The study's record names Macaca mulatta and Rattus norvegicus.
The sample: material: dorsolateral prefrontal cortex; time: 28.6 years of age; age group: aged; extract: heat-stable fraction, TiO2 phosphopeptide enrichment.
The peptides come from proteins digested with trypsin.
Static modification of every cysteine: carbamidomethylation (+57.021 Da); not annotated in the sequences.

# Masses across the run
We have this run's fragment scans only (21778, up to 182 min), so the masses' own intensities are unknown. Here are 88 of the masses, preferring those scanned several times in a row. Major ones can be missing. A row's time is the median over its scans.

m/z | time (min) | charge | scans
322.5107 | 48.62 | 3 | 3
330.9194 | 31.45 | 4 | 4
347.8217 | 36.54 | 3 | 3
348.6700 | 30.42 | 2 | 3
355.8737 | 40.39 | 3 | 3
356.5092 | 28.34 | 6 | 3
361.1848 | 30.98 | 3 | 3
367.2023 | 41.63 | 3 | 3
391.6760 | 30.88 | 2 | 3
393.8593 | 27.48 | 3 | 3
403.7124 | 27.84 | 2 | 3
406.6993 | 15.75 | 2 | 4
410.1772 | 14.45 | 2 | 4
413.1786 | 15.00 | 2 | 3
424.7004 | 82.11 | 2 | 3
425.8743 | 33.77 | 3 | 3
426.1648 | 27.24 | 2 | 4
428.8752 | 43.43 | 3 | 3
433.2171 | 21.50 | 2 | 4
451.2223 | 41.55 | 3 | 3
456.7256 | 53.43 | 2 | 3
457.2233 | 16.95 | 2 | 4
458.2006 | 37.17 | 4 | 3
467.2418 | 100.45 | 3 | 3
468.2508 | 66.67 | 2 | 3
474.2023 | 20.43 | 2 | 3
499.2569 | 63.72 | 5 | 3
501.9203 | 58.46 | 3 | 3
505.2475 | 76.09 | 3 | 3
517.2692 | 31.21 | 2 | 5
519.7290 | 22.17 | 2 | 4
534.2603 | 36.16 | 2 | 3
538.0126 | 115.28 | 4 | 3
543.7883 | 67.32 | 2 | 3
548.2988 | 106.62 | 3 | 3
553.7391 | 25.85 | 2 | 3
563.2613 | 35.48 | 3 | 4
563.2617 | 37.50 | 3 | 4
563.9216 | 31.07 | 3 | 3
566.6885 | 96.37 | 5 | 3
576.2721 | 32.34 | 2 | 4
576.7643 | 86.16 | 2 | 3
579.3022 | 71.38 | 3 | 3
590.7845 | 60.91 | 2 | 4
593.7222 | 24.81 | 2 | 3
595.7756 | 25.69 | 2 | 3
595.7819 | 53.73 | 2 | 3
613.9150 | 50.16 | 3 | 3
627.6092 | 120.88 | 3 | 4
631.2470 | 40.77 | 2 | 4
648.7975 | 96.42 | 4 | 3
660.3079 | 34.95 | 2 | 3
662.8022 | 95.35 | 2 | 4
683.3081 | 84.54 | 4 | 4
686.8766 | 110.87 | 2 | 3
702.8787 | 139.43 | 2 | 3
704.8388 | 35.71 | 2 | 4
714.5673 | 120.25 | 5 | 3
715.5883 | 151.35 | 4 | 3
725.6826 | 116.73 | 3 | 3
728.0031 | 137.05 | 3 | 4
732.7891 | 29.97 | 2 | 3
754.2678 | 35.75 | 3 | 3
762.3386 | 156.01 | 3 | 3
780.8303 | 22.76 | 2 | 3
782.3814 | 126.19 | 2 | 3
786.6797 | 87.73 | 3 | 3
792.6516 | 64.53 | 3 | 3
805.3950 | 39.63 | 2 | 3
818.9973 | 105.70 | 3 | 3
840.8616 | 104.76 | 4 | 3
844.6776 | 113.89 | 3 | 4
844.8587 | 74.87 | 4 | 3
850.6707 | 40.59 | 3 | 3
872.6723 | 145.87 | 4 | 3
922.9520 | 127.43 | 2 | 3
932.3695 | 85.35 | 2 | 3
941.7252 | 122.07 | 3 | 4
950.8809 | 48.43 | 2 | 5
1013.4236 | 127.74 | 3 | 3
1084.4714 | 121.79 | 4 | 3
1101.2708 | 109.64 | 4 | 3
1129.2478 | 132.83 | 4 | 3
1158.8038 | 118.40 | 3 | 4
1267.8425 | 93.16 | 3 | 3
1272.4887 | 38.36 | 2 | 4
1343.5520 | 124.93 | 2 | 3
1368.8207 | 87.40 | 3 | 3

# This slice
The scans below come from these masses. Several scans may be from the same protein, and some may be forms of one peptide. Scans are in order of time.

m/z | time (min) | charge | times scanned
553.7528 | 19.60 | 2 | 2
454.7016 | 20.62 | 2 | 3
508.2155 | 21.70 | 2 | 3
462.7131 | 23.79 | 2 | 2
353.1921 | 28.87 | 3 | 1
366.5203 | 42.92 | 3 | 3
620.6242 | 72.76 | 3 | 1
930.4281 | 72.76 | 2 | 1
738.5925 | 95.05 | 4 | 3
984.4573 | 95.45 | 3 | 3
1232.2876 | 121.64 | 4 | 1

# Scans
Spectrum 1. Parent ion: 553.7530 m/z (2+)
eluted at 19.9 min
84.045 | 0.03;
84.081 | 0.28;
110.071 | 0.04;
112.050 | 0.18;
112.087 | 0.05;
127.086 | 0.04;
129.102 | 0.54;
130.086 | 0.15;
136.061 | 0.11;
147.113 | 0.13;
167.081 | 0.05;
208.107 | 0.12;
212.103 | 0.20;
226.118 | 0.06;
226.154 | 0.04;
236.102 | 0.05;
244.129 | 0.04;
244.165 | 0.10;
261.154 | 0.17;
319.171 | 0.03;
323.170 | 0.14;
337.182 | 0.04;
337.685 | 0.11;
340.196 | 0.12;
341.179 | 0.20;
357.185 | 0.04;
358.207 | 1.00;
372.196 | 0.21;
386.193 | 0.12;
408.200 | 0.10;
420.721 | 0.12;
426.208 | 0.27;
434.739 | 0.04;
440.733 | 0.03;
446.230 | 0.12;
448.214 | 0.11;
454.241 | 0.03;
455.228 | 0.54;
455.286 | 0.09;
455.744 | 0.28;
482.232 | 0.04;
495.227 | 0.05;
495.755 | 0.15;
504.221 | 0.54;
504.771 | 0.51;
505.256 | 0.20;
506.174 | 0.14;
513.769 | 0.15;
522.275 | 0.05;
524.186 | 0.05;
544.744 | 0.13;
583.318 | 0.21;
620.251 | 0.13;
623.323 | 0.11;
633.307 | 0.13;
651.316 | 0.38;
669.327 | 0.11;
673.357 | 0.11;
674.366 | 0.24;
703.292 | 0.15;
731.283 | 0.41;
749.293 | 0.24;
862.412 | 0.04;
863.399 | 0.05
Candidate sequences:
1) EARS[Phospho]PQPNK (99%)
Identified fragments:
| m/z | ion |
|---|---|
| 84.045 | immonium E-H2O |
| 84.081 | immonium K-NH3 |
| 112.087 | immonium R-NH3 |
| 129.102 | y(1)-H2O |
| 130.086 | y(1)-NH3 |
| 147.113 | y(1) |
| 244.129 | y(2)-NH3 |
| 261.154 | y(2) |
| 323.170 | internal-PQP |
| 340.196 | y(3)-H2O |
| 341.179 | y(3)-NH3 |
| 357.185 | b(3) |
| 358.207 | y(3) |
| 426.208 | b(4)-H3PO4 |
| 504.771 | p-H3PO4(2+) |
| 506.174 | b(4)-H2O |
| 524.186 | b(4) |
| 544.744 | p-H2O(2+) |
| 583.318 | y(5) |
| 651.316 | b(6)-H3PO4 |
| 731.283 | b(6)-H2O |
| 749.293 | b(6) |
| 862.412 | b(8)-H3PO4 |

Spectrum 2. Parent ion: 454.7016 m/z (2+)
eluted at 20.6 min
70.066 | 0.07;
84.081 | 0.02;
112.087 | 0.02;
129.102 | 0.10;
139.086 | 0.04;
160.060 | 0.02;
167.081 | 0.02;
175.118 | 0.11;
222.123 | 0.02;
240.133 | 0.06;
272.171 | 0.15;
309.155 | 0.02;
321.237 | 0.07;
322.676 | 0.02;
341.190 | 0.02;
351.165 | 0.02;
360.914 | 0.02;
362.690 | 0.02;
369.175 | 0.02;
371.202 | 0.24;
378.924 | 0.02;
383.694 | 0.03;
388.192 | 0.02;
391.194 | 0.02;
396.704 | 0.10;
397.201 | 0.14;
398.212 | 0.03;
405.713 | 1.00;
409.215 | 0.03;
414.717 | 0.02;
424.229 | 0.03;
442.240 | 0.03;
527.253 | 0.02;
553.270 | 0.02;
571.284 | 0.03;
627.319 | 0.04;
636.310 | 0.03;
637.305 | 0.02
Candidate sequences:
1) [Gln->pyro-Glu]-QKETS[Phospho]PR (85%)
2) something unlisted (15%)
Identified fragments:
| m/z | ion |
|---|---|
| 70.066 | immonium P |
| 84.081 | immonium K-NH3 |
| 112.087 | immonium R-NH3 |
| 175.118 | y(1) |
| 222.123 | b(2)-H2O |
| 240.133 | b(2) |
| 272.171 | y(2) |
| 341.190 | y(3)-H3PO4 |
| 351.165 | b(3)-H2O |
| 369.175 | b(3) |
| 405.713 | p-H3PO4(2+) |
| 442.240 | y(4)-H3PO4 |
| 571.284 | y(5)-H3PO4 |
| 636.310 | b(6)-H3PO4 |

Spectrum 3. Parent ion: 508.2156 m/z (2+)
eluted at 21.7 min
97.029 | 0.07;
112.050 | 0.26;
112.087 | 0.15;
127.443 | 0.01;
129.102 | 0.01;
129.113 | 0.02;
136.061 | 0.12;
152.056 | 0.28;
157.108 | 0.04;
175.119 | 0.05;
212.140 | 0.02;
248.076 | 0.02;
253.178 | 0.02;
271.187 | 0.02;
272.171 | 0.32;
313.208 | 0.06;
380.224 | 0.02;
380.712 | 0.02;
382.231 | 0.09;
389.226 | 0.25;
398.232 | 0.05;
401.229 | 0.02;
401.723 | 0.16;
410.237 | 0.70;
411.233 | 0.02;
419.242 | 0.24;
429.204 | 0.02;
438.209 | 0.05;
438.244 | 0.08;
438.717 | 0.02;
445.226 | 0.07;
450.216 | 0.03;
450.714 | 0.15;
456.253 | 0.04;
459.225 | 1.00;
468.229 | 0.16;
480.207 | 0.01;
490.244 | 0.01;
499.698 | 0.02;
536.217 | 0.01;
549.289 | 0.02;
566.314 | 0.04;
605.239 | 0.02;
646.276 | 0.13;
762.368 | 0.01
Candidate sequences:
1) RRS[Phospho]PS[Phospho]PR (99%)
Identified fragments:
| m/z | ion |
|---|---|
| 112.087 | immonium R-NH3 |
| 129.113 | a(1) |
| 157.108 | y(1)-H2O |
| 175.119 | y(1) |
| 272.171 | y(2) |
| 313.208 | b(2) |
| 382.231 | b(3)-H3PO4 |
| 438.244 | y(4)-H3PO4 |
| 459.225 | p-H3PO4(2+) |
| 480.207 | b(3) |
| 499.698 | p-NH3(2+) |
| 536.217 | y(4) |
| 605.239 | y(5)-H3PO4 |
| 646.276 | b(5)-H3PO4 |

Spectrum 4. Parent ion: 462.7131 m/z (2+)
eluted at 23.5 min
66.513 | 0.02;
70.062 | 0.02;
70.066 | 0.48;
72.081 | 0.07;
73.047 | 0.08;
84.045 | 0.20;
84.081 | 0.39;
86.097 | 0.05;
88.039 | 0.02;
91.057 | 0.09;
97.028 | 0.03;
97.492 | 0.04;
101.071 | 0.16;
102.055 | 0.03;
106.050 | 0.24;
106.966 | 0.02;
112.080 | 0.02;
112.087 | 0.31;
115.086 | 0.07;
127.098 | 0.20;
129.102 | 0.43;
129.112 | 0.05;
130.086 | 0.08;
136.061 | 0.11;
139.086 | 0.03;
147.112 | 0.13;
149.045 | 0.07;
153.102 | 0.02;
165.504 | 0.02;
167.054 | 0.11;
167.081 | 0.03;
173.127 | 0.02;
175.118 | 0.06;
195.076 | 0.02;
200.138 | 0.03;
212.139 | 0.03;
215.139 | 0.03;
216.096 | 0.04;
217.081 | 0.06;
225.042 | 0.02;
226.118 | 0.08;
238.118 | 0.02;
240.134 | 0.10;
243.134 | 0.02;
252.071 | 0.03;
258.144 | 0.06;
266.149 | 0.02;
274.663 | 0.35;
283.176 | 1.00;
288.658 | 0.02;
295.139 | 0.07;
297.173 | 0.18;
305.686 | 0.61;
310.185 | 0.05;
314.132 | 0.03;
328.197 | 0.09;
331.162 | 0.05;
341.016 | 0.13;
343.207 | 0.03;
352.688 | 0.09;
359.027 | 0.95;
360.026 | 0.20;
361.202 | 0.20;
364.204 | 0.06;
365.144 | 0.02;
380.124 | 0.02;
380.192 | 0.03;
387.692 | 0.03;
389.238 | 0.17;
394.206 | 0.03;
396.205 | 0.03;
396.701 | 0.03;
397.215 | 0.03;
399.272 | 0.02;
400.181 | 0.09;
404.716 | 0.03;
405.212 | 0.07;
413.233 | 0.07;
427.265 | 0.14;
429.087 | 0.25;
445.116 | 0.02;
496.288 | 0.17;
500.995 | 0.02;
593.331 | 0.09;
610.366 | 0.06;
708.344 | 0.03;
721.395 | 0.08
Candidate sequences:
1) KAQVS[Phospho]PQS (99%)
Identified fragments:
| m/z | ion |
|---|---|
| 70.066 | immonium P |
| 72.081 | immonium V |
| 84.045 | immonium Q-NH3 |
| 84.081 | immonium K-NH3 |
| 88.039 | y(1)-H2O |
| 101.071 | immonium Q |
| 106.050 | y(1) |
| 200.138 | b(2) |
| 216.096 | y(2)-H2O |
| 217.081 | y(2)-NH3 |
| 297.173 | b(6)-H3PO4(2+) |
| 310.185 | b(3)-H2O |
| 314.132 | y(3)-NH3 |
| 328.197 | b(3) |
| 331.162 | y(3) |
| 361.202 | b(7)-H3PO4(2+) |
| 399.272 | a(4) |
| 400.181 | y(4)-H3PO4 |
| 427.265 | b(4) |
| 496.288 | b(5)-H3PO4 |
| 593.331 | b(6)-H3PO4 |
| 721.395 | b(7)-H3PO4 |

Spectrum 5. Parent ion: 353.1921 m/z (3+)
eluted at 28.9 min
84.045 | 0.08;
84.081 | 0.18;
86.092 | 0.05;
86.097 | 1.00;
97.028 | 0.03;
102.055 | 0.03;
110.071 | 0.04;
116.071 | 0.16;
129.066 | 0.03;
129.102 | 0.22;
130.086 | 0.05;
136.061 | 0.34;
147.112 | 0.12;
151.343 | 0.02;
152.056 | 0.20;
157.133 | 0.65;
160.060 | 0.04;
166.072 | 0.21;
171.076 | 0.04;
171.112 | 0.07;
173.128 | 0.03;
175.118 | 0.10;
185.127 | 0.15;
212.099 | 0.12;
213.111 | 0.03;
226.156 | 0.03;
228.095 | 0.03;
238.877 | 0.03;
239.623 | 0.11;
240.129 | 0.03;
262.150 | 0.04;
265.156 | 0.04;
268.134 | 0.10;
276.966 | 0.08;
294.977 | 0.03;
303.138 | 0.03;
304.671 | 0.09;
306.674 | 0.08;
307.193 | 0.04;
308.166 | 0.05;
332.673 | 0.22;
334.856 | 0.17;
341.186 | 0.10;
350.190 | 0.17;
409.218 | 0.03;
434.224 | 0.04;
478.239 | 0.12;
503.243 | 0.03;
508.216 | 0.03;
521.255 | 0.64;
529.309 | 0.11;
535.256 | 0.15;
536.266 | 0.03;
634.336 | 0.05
Candidate sequences:
1) SKVHAGTMAR (45%)
2) QAERGARGGR (5%)
3) something unlisted (50%)
The evidence is split between these peptides.
Identified fragments (best match):
| m/z | ion |
|---|---|
| 84.081 | immonium K-NH3 |
| 110.071 | immonium H |
| 175.118 | y(1) |
| 239.623 | y(4)(2+) |
| 262.150 | b(5)(2+) |
| 268.134 | y(5)(2+) |
| 332.673 | b(7)-NH3(2+) |
| 341.186 | b(7)(2+) |
| 478.239 | y(4) |
| 535.256 | y(5) |

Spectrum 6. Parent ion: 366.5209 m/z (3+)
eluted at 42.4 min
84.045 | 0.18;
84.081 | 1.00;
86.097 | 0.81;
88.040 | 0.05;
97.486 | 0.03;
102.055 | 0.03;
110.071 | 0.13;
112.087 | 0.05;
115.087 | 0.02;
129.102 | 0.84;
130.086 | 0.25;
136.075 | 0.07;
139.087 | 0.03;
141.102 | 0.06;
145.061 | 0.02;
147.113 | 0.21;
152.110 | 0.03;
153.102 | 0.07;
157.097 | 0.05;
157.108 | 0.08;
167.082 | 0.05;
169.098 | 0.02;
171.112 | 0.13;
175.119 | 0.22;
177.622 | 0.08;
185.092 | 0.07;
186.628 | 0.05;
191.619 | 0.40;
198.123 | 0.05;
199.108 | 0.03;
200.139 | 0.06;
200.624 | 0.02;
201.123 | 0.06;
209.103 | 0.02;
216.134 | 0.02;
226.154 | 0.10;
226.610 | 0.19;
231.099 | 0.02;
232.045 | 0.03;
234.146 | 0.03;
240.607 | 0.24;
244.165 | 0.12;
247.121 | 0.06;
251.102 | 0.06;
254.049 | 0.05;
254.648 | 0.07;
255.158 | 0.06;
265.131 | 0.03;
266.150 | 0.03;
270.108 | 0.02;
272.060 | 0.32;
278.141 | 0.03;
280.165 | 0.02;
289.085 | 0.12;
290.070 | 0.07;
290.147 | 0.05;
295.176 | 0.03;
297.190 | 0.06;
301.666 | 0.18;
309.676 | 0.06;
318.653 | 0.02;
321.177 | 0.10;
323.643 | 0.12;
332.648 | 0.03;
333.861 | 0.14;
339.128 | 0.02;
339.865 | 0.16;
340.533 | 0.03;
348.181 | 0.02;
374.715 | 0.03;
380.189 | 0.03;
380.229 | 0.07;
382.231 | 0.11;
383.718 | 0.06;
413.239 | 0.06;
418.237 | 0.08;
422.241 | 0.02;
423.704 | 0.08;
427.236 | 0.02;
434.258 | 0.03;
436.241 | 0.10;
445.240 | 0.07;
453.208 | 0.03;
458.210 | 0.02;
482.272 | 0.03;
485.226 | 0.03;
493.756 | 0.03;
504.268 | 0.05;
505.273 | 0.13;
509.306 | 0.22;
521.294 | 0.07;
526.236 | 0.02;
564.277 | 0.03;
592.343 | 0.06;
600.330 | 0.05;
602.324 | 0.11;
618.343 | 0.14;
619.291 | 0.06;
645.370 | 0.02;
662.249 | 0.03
Candidate sequences:
1) RRS[Phospho]PSLSSK (99%)
Identified fragments:
| m/z | ion |
|---|---|
| 84.081 | immonium K-NH3 |
| 86.097 | immonium L/I |
| 112.087 | immonium R-NH3 |
| 129.102 | y(1)-H2O |
| 130.086 | y(1)-NH3 |
| 147.113 | y(1) |
| 157.108 | b(2)(2+) |
| 191.619 | b(3)-H3PO4(2+) |
| 216.134 | y(2)-H2O |
| 234.146 | y(2) |
| 240.607 | b(3)(2+) |
| 309.676 | y(6)(2+) |
| 321.177 | y(3) |
| 323.643 | b(5)-H2O(2+) |
| 332.648 | b(5)(2+) |
| 333.861 | p-H3PO4(3+) |
| 380.189 | b(6)-H2O(2+) |
| 382.231 | b(3)-H3PO4 |
| 383.718 | b(7)-H3PO4(2+) |
| 422.241 | y(8)-H3PO4(2+) |
| 423.704 | b(7)-H2O(2+) |
| 427.236 | b(8)-H3PO4(2+) |
| 434.258 | y(4) |
| 504.268 | y(5)-NH3 |
| 521.294 | y(5) |
| 600.330 | y(6)-H2O |
| 618.343 | y(6) |

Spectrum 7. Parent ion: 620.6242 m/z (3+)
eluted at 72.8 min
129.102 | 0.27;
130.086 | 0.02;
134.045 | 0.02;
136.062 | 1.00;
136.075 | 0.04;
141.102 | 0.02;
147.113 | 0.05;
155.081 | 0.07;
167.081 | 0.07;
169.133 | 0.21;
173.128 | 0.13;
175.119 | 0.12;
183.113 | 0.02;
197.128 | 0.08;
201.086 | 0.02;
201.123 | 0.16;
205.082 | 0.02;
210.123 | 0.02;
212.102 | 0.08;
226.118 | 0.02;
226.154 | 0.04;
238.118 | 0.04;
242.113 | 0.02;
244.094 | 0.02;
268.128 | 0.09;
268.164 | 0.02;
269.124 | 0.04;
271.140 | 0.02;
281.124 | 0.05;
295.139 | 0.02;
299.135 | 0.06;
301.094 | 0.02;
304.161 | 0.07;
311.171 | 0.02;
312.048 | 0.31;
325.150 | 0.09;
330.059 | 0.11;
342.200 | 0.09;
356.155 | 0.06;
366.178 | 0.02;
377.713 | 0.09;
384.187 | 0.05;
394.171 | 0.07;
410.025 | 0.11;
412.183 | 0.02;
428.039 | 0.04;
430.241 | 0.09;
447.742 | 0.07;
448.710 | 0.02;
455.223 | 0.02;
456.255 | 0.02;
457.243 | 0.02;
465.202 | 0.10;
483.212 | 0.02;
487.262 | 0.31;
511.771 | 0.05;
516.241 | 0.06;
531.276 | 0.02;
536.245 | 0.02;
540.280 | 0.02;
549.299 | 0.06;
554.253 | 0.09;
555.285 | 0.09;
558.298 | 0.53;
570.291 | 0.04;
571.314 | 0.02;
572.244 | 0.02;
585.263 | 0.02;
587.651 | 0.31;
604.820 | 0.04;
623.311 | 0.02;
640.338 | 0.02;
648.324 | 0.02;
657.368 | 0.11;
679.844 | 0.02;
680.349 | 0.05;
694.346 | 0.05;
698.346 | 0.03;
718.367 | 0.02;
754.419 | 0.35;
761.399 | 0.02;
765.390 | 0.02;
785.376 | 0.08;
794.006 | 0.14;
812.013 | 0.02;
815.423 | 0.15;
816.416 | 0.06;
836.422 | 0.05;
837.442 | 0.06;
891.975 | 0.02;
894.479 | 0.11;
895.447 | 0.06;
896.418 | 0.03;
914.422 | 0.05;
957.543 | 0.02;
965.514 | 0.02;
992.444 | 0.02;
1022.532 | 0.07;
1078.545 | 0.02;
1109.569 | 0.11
Candidate sequences:
1) [Acetyl]-AGPGSAAVSGAGT[Phospho]PVAGPTGR (99%)
Identified fragments:
| m/z | ion |
|---|---|
| 175.119 | y(1) |
| 212.102 | internal-GPG |
| 226.118 | internal-AGP |
| 242.113 | internal-PGS |
| 268.128 | b(3) |
| 268.164 | internal-PVA |
| 271.140 | y(6)-NH3(2+) |
| 299.135 | internal-GPGS |
| 325.150 | b(4) |
| 377.713 | y(8)(2+) |
| 384.187 | a(5) |
| 394.171 | b(5)-H2O |
| 412.183 | b(5) |
| 430.241 | y(4) |
| 447.742 | y(10)-H3PO4(2+) |
| 487.262 | y(5) |
| 511.771 | y(12)-H3PO4(2+) |
| 536.245 | b(7)-H2O |
| 554.253 | b(7) |
| 555.285 | y(13)-H3PO4(2+) |
| 558.298 | y(6) |
| 604.820 | y(14)-H3PO4(2+) |
| 640.338 | y(7)-NH3 |
| 657.368 | y(7) |
| 754.419 | y(8) |
| 894.479 | y(10)-H3PO4 |
| 965.514 | y(11)-H3PO4 |
| 992.444 | y(10) |
| 1022.532 | y(12)-H3PO4 |
| 1109.569 | y(13)-H3PO4 |

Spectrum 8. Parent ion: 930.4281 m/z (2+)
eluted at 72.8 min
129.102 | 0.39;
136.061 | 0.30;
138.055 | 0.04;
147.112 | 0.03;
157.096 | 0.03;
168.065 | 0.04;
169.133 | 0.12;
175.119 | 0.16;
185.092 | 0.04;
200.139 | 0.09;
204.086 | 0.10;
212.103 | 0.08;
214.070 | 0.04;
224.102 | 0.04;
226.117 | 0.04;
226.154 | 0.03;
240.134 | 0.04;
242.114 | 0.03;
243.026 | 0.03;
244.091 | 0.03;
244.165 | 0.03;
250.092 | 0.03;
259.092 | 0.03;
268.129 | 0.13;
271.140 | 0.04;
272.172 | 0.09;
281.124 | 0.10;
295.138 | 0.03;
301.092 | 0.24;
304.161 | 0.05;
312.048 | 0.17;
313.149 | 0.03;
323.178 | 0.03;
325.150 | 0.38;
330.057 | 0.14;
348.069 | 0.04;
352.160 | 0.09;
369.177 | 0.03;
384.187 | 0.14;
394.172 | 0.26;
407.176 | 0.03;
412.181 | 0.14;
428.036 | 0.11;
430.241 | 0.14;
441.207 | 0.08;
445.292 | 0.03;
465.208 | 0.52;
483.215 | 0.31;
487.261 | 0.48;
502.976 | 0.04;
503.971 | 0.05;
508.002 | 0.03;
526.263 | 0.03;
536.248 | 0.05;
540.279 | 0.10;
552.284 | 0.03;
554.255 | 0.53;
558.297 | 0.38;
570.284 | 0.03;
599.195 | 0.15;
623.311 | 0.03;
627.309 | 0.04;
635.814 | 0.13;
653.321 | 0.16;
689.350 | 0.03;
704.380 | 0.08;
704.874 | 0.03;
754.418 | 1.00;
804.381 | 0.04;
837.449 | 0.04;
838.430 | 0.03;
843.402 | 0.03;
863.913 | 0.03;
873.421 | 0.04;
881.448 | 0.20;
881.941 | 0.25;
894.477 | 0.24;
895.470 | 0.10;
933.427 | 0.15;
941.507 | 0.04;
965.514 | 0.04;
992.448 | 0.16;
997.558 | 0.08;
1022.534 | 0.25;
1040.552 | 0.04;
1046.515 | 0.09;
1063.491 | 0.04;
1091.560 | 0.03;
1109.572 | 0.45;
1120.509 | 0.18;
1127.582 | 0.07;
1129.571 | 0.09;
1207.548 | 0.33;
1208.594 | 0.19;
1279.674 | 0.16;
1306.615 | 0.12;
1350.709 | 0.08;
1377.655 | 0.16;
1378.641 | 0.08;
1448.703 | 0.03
Same neutral mass as scan 7, at another charge and at about the same time. Shared peaks include scan 7's b(5), b(7), y(1), y(4), y(5), y(6), y(8) and y(10).
Candidate sequences:
1) [Acetyl]-AGPGSAAVSGAGT[Phospho]PVAGPTGR (90%)
Identified fragments:
| m/z | ion |
|---|---|
| 175.119 | y(1) |
| 212.103 | internal-GPG |
| 224.102 | internal-PGS-H2O |
| 226.117 | internal-AGP |
| 240.134 | a(3) |
| 242.114 | internal-PGS |
| 268.129 | b(3) |
| 313.149 | internal-PGSA |
| 325.150 | b(4) |
| 384.187 | a(5) |
| 394.172 | b(5)-H2O |
| 412.181 | b(5) |
| 430.241 | y(4) |
| 465.208 | b(6)-H2O |
| 483.215 | b(6) |
| 487.261 | y(5) |
| 526.263 | a(7) |
| 536.248 | b(7)-H2O |
| 540.279 | y(6)-H2O |
| 554.255 | b(7) |
| 558.297 | y(6) |
| 653.321 | b(8) |
| 754.418 | y(8) |
| 837.449 | y(9)-H3PO4 |
| 881.448 | p-H3PO4(2+) |
| 894.477 | y(10)-H3PO4 |
| 965.514 | y(11)-H3PO4 |
| 992.448 | y(10) |
| 1022.534 | y(12)-H3PO4 |
| 1063.491 | y(11) |
| 1109.572 | y(13)-H3PO4 |
| 1120.509 | y(12) |
| 1207.548 | y(13) |
| 1279.674 | y(15)-H3PO4 |
| 1306.615 | y(14) |
| 1350.709 | y(16)-H3PO4 |
| 1377.655 | y(15) |
| 1448.703 | y(16) |

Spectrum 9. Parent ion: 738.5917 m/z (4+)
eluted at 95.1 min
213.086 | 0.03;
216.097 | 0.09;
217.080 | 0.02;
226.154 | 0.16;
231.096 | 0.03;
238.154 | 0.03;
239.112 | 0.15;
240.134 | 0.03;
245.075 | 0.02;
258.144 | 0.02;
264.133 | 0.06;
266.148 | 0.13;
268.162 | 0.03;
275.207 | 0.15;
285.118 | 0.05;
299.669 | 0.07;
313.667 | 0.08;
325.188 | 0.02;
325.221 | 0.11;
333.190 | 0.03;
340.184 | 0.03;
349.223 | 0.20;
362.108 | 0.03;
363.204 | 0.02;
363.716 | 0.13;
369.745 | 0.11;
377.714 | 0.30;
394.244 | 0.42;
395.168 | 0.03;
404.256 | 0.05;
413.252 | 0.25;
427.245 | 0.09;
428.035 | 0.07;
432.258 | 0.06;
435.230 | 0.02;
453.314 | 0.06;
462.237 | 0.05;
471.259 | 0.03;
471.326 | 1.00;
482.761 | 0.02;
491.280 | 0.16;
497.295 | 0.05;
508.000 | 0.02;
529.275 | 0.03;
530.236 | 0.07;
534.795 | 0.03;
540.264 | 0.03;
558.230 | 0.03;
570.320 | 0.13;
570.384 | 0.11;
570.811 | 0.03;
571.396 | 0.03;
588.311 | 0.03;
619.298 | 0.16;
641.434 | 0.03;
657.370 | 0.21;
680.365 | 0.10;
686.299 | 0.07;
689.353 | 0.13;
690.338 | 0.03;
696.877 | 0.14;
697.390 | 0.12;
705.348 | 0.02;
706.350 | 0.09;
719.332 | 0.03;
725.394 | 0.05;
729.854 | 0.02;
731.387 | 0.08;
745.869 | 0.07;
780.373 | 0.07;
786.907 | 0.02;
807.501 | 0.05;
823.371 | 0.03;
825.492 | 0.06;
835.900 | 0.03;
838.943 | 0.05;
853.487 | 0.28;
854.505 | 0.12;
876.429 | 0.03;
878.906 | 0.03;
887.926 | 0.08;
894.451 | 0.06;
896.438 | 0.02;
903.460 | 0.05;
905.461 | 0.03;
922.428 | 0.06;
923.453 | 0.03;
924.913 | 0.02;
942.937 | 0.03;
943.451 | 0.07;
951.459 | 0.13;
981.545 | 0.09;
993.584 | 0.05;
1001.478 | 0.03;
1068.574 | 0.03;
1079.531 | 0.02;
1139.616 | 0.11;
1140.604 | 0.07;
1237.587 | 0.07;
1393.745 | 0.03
Candidate sequences:
1) KPPAPPS[Phospho]PVQSQS[Phospho]PSTNWS[Phospho]PAVPVKK (98%)
Identified fragments:
| m/z | ion |
|---|---|
| 216.097 | internal-QS |
| 226.154 | b(2) |
| 266.148 | internal-PPA |
| 268.162 | internal-PAV |
| 275.207 | y(2) |
| 325.188 | internal-PVQ |
| 325.221 | internal-PVK |
| 362.108 | internal-PPS[Phospho] |
| 369.745 | y(7)(2+) |
| 377.714 | b(8)-H3PO4(2+) |
| 394.244 | b(4) |
| 404.256 | y(8)-H3PO4(2+) |
| 427.245 | b(9)-H3PO4(2+) |
| 453.314 | y(4)-H2O |
| 471.326 | y(4) |
| 491.280 | b(10)-H3PO4(2+) |
| 497.295 | y(9)-H3PO4(2+) |
| 534.795 | b(11)-H3PO4(2+) |
| 540.264 | b(10)(2+) |
| 558.230 | internal-PPS[Phospho]PV |
| 641.434 | y(6) |
| 657.370 | b(7)-H3PO4 |
| 696.877 | y(13)-H3PO4(2+) |
| 745.869 | y(13)(2+) |
| 780.373 | y(14)-H3PO4(2+) |
| 807.501 | y(8)-H3PO4 |
| 853.487 | b(9)-H3PO4 |
| 887.926 | y(16)-H3PO4(2+) |
| 951.459 | b(9) |
| 981.545 | b(10)-H3PO4 |
| 993.584 | y(9)-H3PO4 |
| 1001.478 | y(18)-H3PO4(2+) |
| 1068.574 | b(11)-H3PO4 |
| 1079.531 | b(10) |

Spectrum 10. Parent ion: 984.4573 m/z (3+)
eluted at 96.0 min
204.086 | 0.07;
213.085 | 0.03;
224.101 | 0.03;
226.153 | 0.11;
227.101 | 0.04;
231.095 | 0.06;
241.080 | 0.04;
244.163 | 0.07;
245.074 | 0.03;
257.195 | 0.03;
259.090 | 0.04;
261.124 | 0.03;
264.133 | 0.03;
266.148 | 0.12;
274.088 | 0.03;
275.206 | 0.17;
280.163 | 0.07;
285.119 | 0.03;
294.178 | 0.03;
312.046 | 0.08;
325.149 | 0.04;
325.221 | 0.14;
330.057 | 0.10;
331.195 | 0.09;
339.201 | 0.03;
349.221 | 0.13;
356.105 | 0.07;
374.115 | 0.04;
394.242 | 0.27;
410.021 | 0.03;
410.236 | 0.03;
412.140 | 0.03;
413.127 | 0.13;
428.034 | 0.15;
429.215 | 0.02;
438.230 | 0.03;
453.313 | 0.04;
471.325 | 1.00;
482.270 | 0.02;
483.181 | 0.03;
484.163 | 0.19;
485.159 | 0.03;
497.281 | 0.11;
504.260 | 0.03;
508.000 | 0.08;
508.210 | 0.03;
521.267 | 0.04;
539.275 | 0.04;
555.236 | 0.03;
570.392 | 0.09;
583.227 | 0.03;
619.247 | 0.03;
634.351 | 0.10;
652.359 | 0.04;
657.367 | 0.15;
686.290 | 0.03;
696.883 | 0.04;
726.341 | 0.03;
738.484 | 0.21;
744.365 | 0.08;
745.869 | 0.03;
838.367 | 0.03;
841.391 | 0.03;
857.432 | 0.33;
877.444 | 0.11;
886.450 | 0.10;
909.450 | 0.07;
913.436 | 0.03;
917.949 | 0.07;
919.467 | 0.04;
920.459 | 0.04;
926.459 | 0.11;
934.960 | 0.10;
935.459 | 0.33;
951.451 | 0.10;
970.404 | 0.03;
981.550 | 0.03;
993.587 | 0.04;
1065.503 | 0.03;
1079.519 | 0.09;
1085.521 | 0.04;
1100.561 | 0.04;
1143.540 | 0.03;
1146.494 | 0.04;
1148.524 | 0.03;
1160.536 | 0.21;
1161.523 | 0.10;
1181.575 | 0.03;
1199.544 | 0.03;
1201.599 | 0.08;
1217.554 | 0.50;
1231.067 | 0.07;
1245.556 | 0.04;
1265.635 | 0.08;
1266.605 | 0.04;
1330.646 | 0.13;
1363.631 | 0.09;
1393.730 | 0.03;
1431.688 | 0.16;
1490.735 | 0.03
Same neutral mass as scan 9, at another charge. Shared peaks include that scan's b(2), b(4), b(9), b(10), y(2), y(4) and y(13)(2+).
Candidate sequences:
1) KPPAPPS[Phospho]PVQSQS[Phospho]PSTNWS[Phospho]PAVPVKK (60%)
2) KPPAPPS[Phospho]PVQS[Phospho]QSPSTNWS[Phospho]PAVPVKK (15%)
3) KPPAPPS[Phospho]PVQSQS[Phospho]PS[Phospho]TNWSPAVPVKK (5%)
4) something unlisted (20%)
Positional isomers that this scan does not fully resolve.
Identified fragments (best match):
| m/z | ion |
|---|---|
| 226.153 | b(2) |
| 257.195 | y(2)-H2O |
| 266.148 | internal-PPA |
| 275.206 | y(2) |
| 325.221 | internal-PVK |
| 394.242 | b(4) |
| 453.313 | y(4)-H2O |
| 471.325 | y(4) |
| 570.392 | y(5) |
| 657.367 | b(7)-H3PO4 |
| 686.290 | internal-PPS[Phospho]PVQ |
| 696.883 | y(13)-H3PO4(2+) |
| 738.484 | y(7) |
| 745.869 | y(13)(2+) |
| 951.451 | b(9) |
| 981.550 | b(10)-H3PO4 |
| 993.587 | y(9)-H3PO4 |
| 1079.519 | b(10) |
| 1363.631 | b(13)-H3PO4 |
| 1490.735 | y(13) |

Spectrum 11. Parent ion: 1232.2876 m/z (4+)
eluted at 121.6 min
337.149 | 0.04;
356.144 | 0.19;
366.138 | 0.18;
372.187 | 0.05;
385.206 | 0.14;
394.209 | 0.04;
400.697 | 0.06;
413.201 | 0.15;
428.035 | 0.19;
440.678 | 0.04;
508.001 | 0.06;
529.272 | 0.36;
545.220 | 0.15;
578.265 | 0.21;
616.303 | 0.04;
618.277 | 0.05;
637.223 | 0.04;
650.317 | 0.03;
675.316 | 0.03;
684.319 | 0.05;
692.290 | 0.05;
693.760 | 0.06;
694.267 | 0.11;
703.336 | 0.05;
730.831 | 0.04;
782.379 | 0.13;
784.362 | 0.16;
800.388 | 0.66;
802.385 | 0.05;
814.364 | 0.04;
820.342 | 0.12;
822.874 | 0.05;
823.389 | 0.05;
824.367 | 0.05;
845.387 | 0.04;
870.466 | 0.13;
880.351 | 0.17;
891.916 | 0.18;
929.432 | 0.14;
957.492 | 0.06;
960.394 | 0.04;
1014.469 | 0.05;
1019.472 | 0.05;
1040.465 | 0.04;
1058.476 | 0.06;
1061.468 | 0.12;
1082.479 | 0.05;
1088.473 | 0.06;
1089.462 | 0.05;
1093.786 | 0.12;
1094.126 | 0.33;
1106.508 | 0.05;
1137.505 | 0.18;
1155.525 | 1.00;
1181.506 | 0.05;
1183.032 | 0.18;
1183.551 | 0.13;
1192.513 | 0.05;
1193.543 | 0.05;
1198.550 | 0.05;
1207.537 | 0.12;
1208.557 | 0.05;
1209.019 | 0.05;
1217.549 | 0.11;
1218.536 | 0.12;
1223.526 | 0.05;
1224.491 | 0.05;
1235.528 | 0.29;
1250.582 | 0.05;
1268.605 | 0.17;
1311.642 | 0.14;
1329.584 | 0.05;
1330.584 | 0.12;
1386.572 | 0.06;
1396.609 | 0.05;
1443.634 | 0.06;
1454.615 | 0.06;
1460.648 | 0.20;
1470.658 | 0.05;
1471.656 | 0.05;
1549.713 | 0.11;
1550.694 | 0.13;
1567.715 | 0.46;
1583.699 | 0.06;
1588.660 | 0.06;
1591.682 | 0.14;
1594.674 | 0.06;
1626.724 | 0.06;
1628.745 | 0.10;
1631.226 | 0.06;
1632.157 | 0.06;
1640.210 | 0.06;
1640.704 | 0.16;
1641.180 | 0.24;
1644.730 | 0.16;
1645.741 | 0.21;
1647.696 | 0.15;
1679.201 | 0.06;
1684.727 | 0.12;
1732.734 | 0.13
Candidate sequences: unknown

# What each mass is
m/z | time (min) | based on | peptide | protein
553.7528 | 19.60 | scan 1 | EARS[Phospho]PQPNK | SRRM1
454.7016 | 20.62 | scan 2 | [Gln->pyro-Glu]-QKETS[Phospho]PR | SRRM1
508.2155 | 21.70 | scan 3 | RRS[Phospho]PS[Phospho]PR | SRRM1
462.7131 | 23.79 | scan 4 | KAQVS[Phospho]PQS | SRRM1
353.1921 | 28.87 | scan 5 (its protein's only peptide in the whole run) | SKVHAGTMAR (only a guess) | Mcm9, if the peptide is right (rests on one peptide)
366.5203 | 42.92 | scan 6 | RRS[Phospho]PSLSSK | SRRM1
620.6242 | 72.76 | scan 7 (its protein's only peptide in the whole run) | [Acetyl]-AGPGSAAVSGAGT[Phospho]PVAGPTGR | SNAPIN (rests on one peptide)
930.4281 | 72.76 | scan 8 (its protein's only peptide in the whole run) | [Acetyl]-AGPGSAAVSGAGT[Phospho]PVAGPTGR | SNAPIN (rests on one peptide)
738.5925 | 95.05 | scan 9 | KPPAPPS[Phospho]PVQSQS[Phospho]PSTNWS[Phospho]PAVPVKK | SRRM1
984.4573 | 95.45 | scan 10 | KPPAPPS[Phospho]PVQSQS[Phospho]PSTNWS[Phospho]PAVPVKK (site uncertain) | SRRM1
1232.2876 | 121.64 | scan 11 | not assigned | -

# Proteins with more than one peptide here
- Scans 1, 2, 3, 4, 6, 9 and 10: 6 peptides of Serine/arginine repetitive matrix protein 1 (SRRM1, F7FWH8). These scans cover residues 539-545, 590-596, 653-661, 674-682, 765-790 and 899-906 of its 906 residues.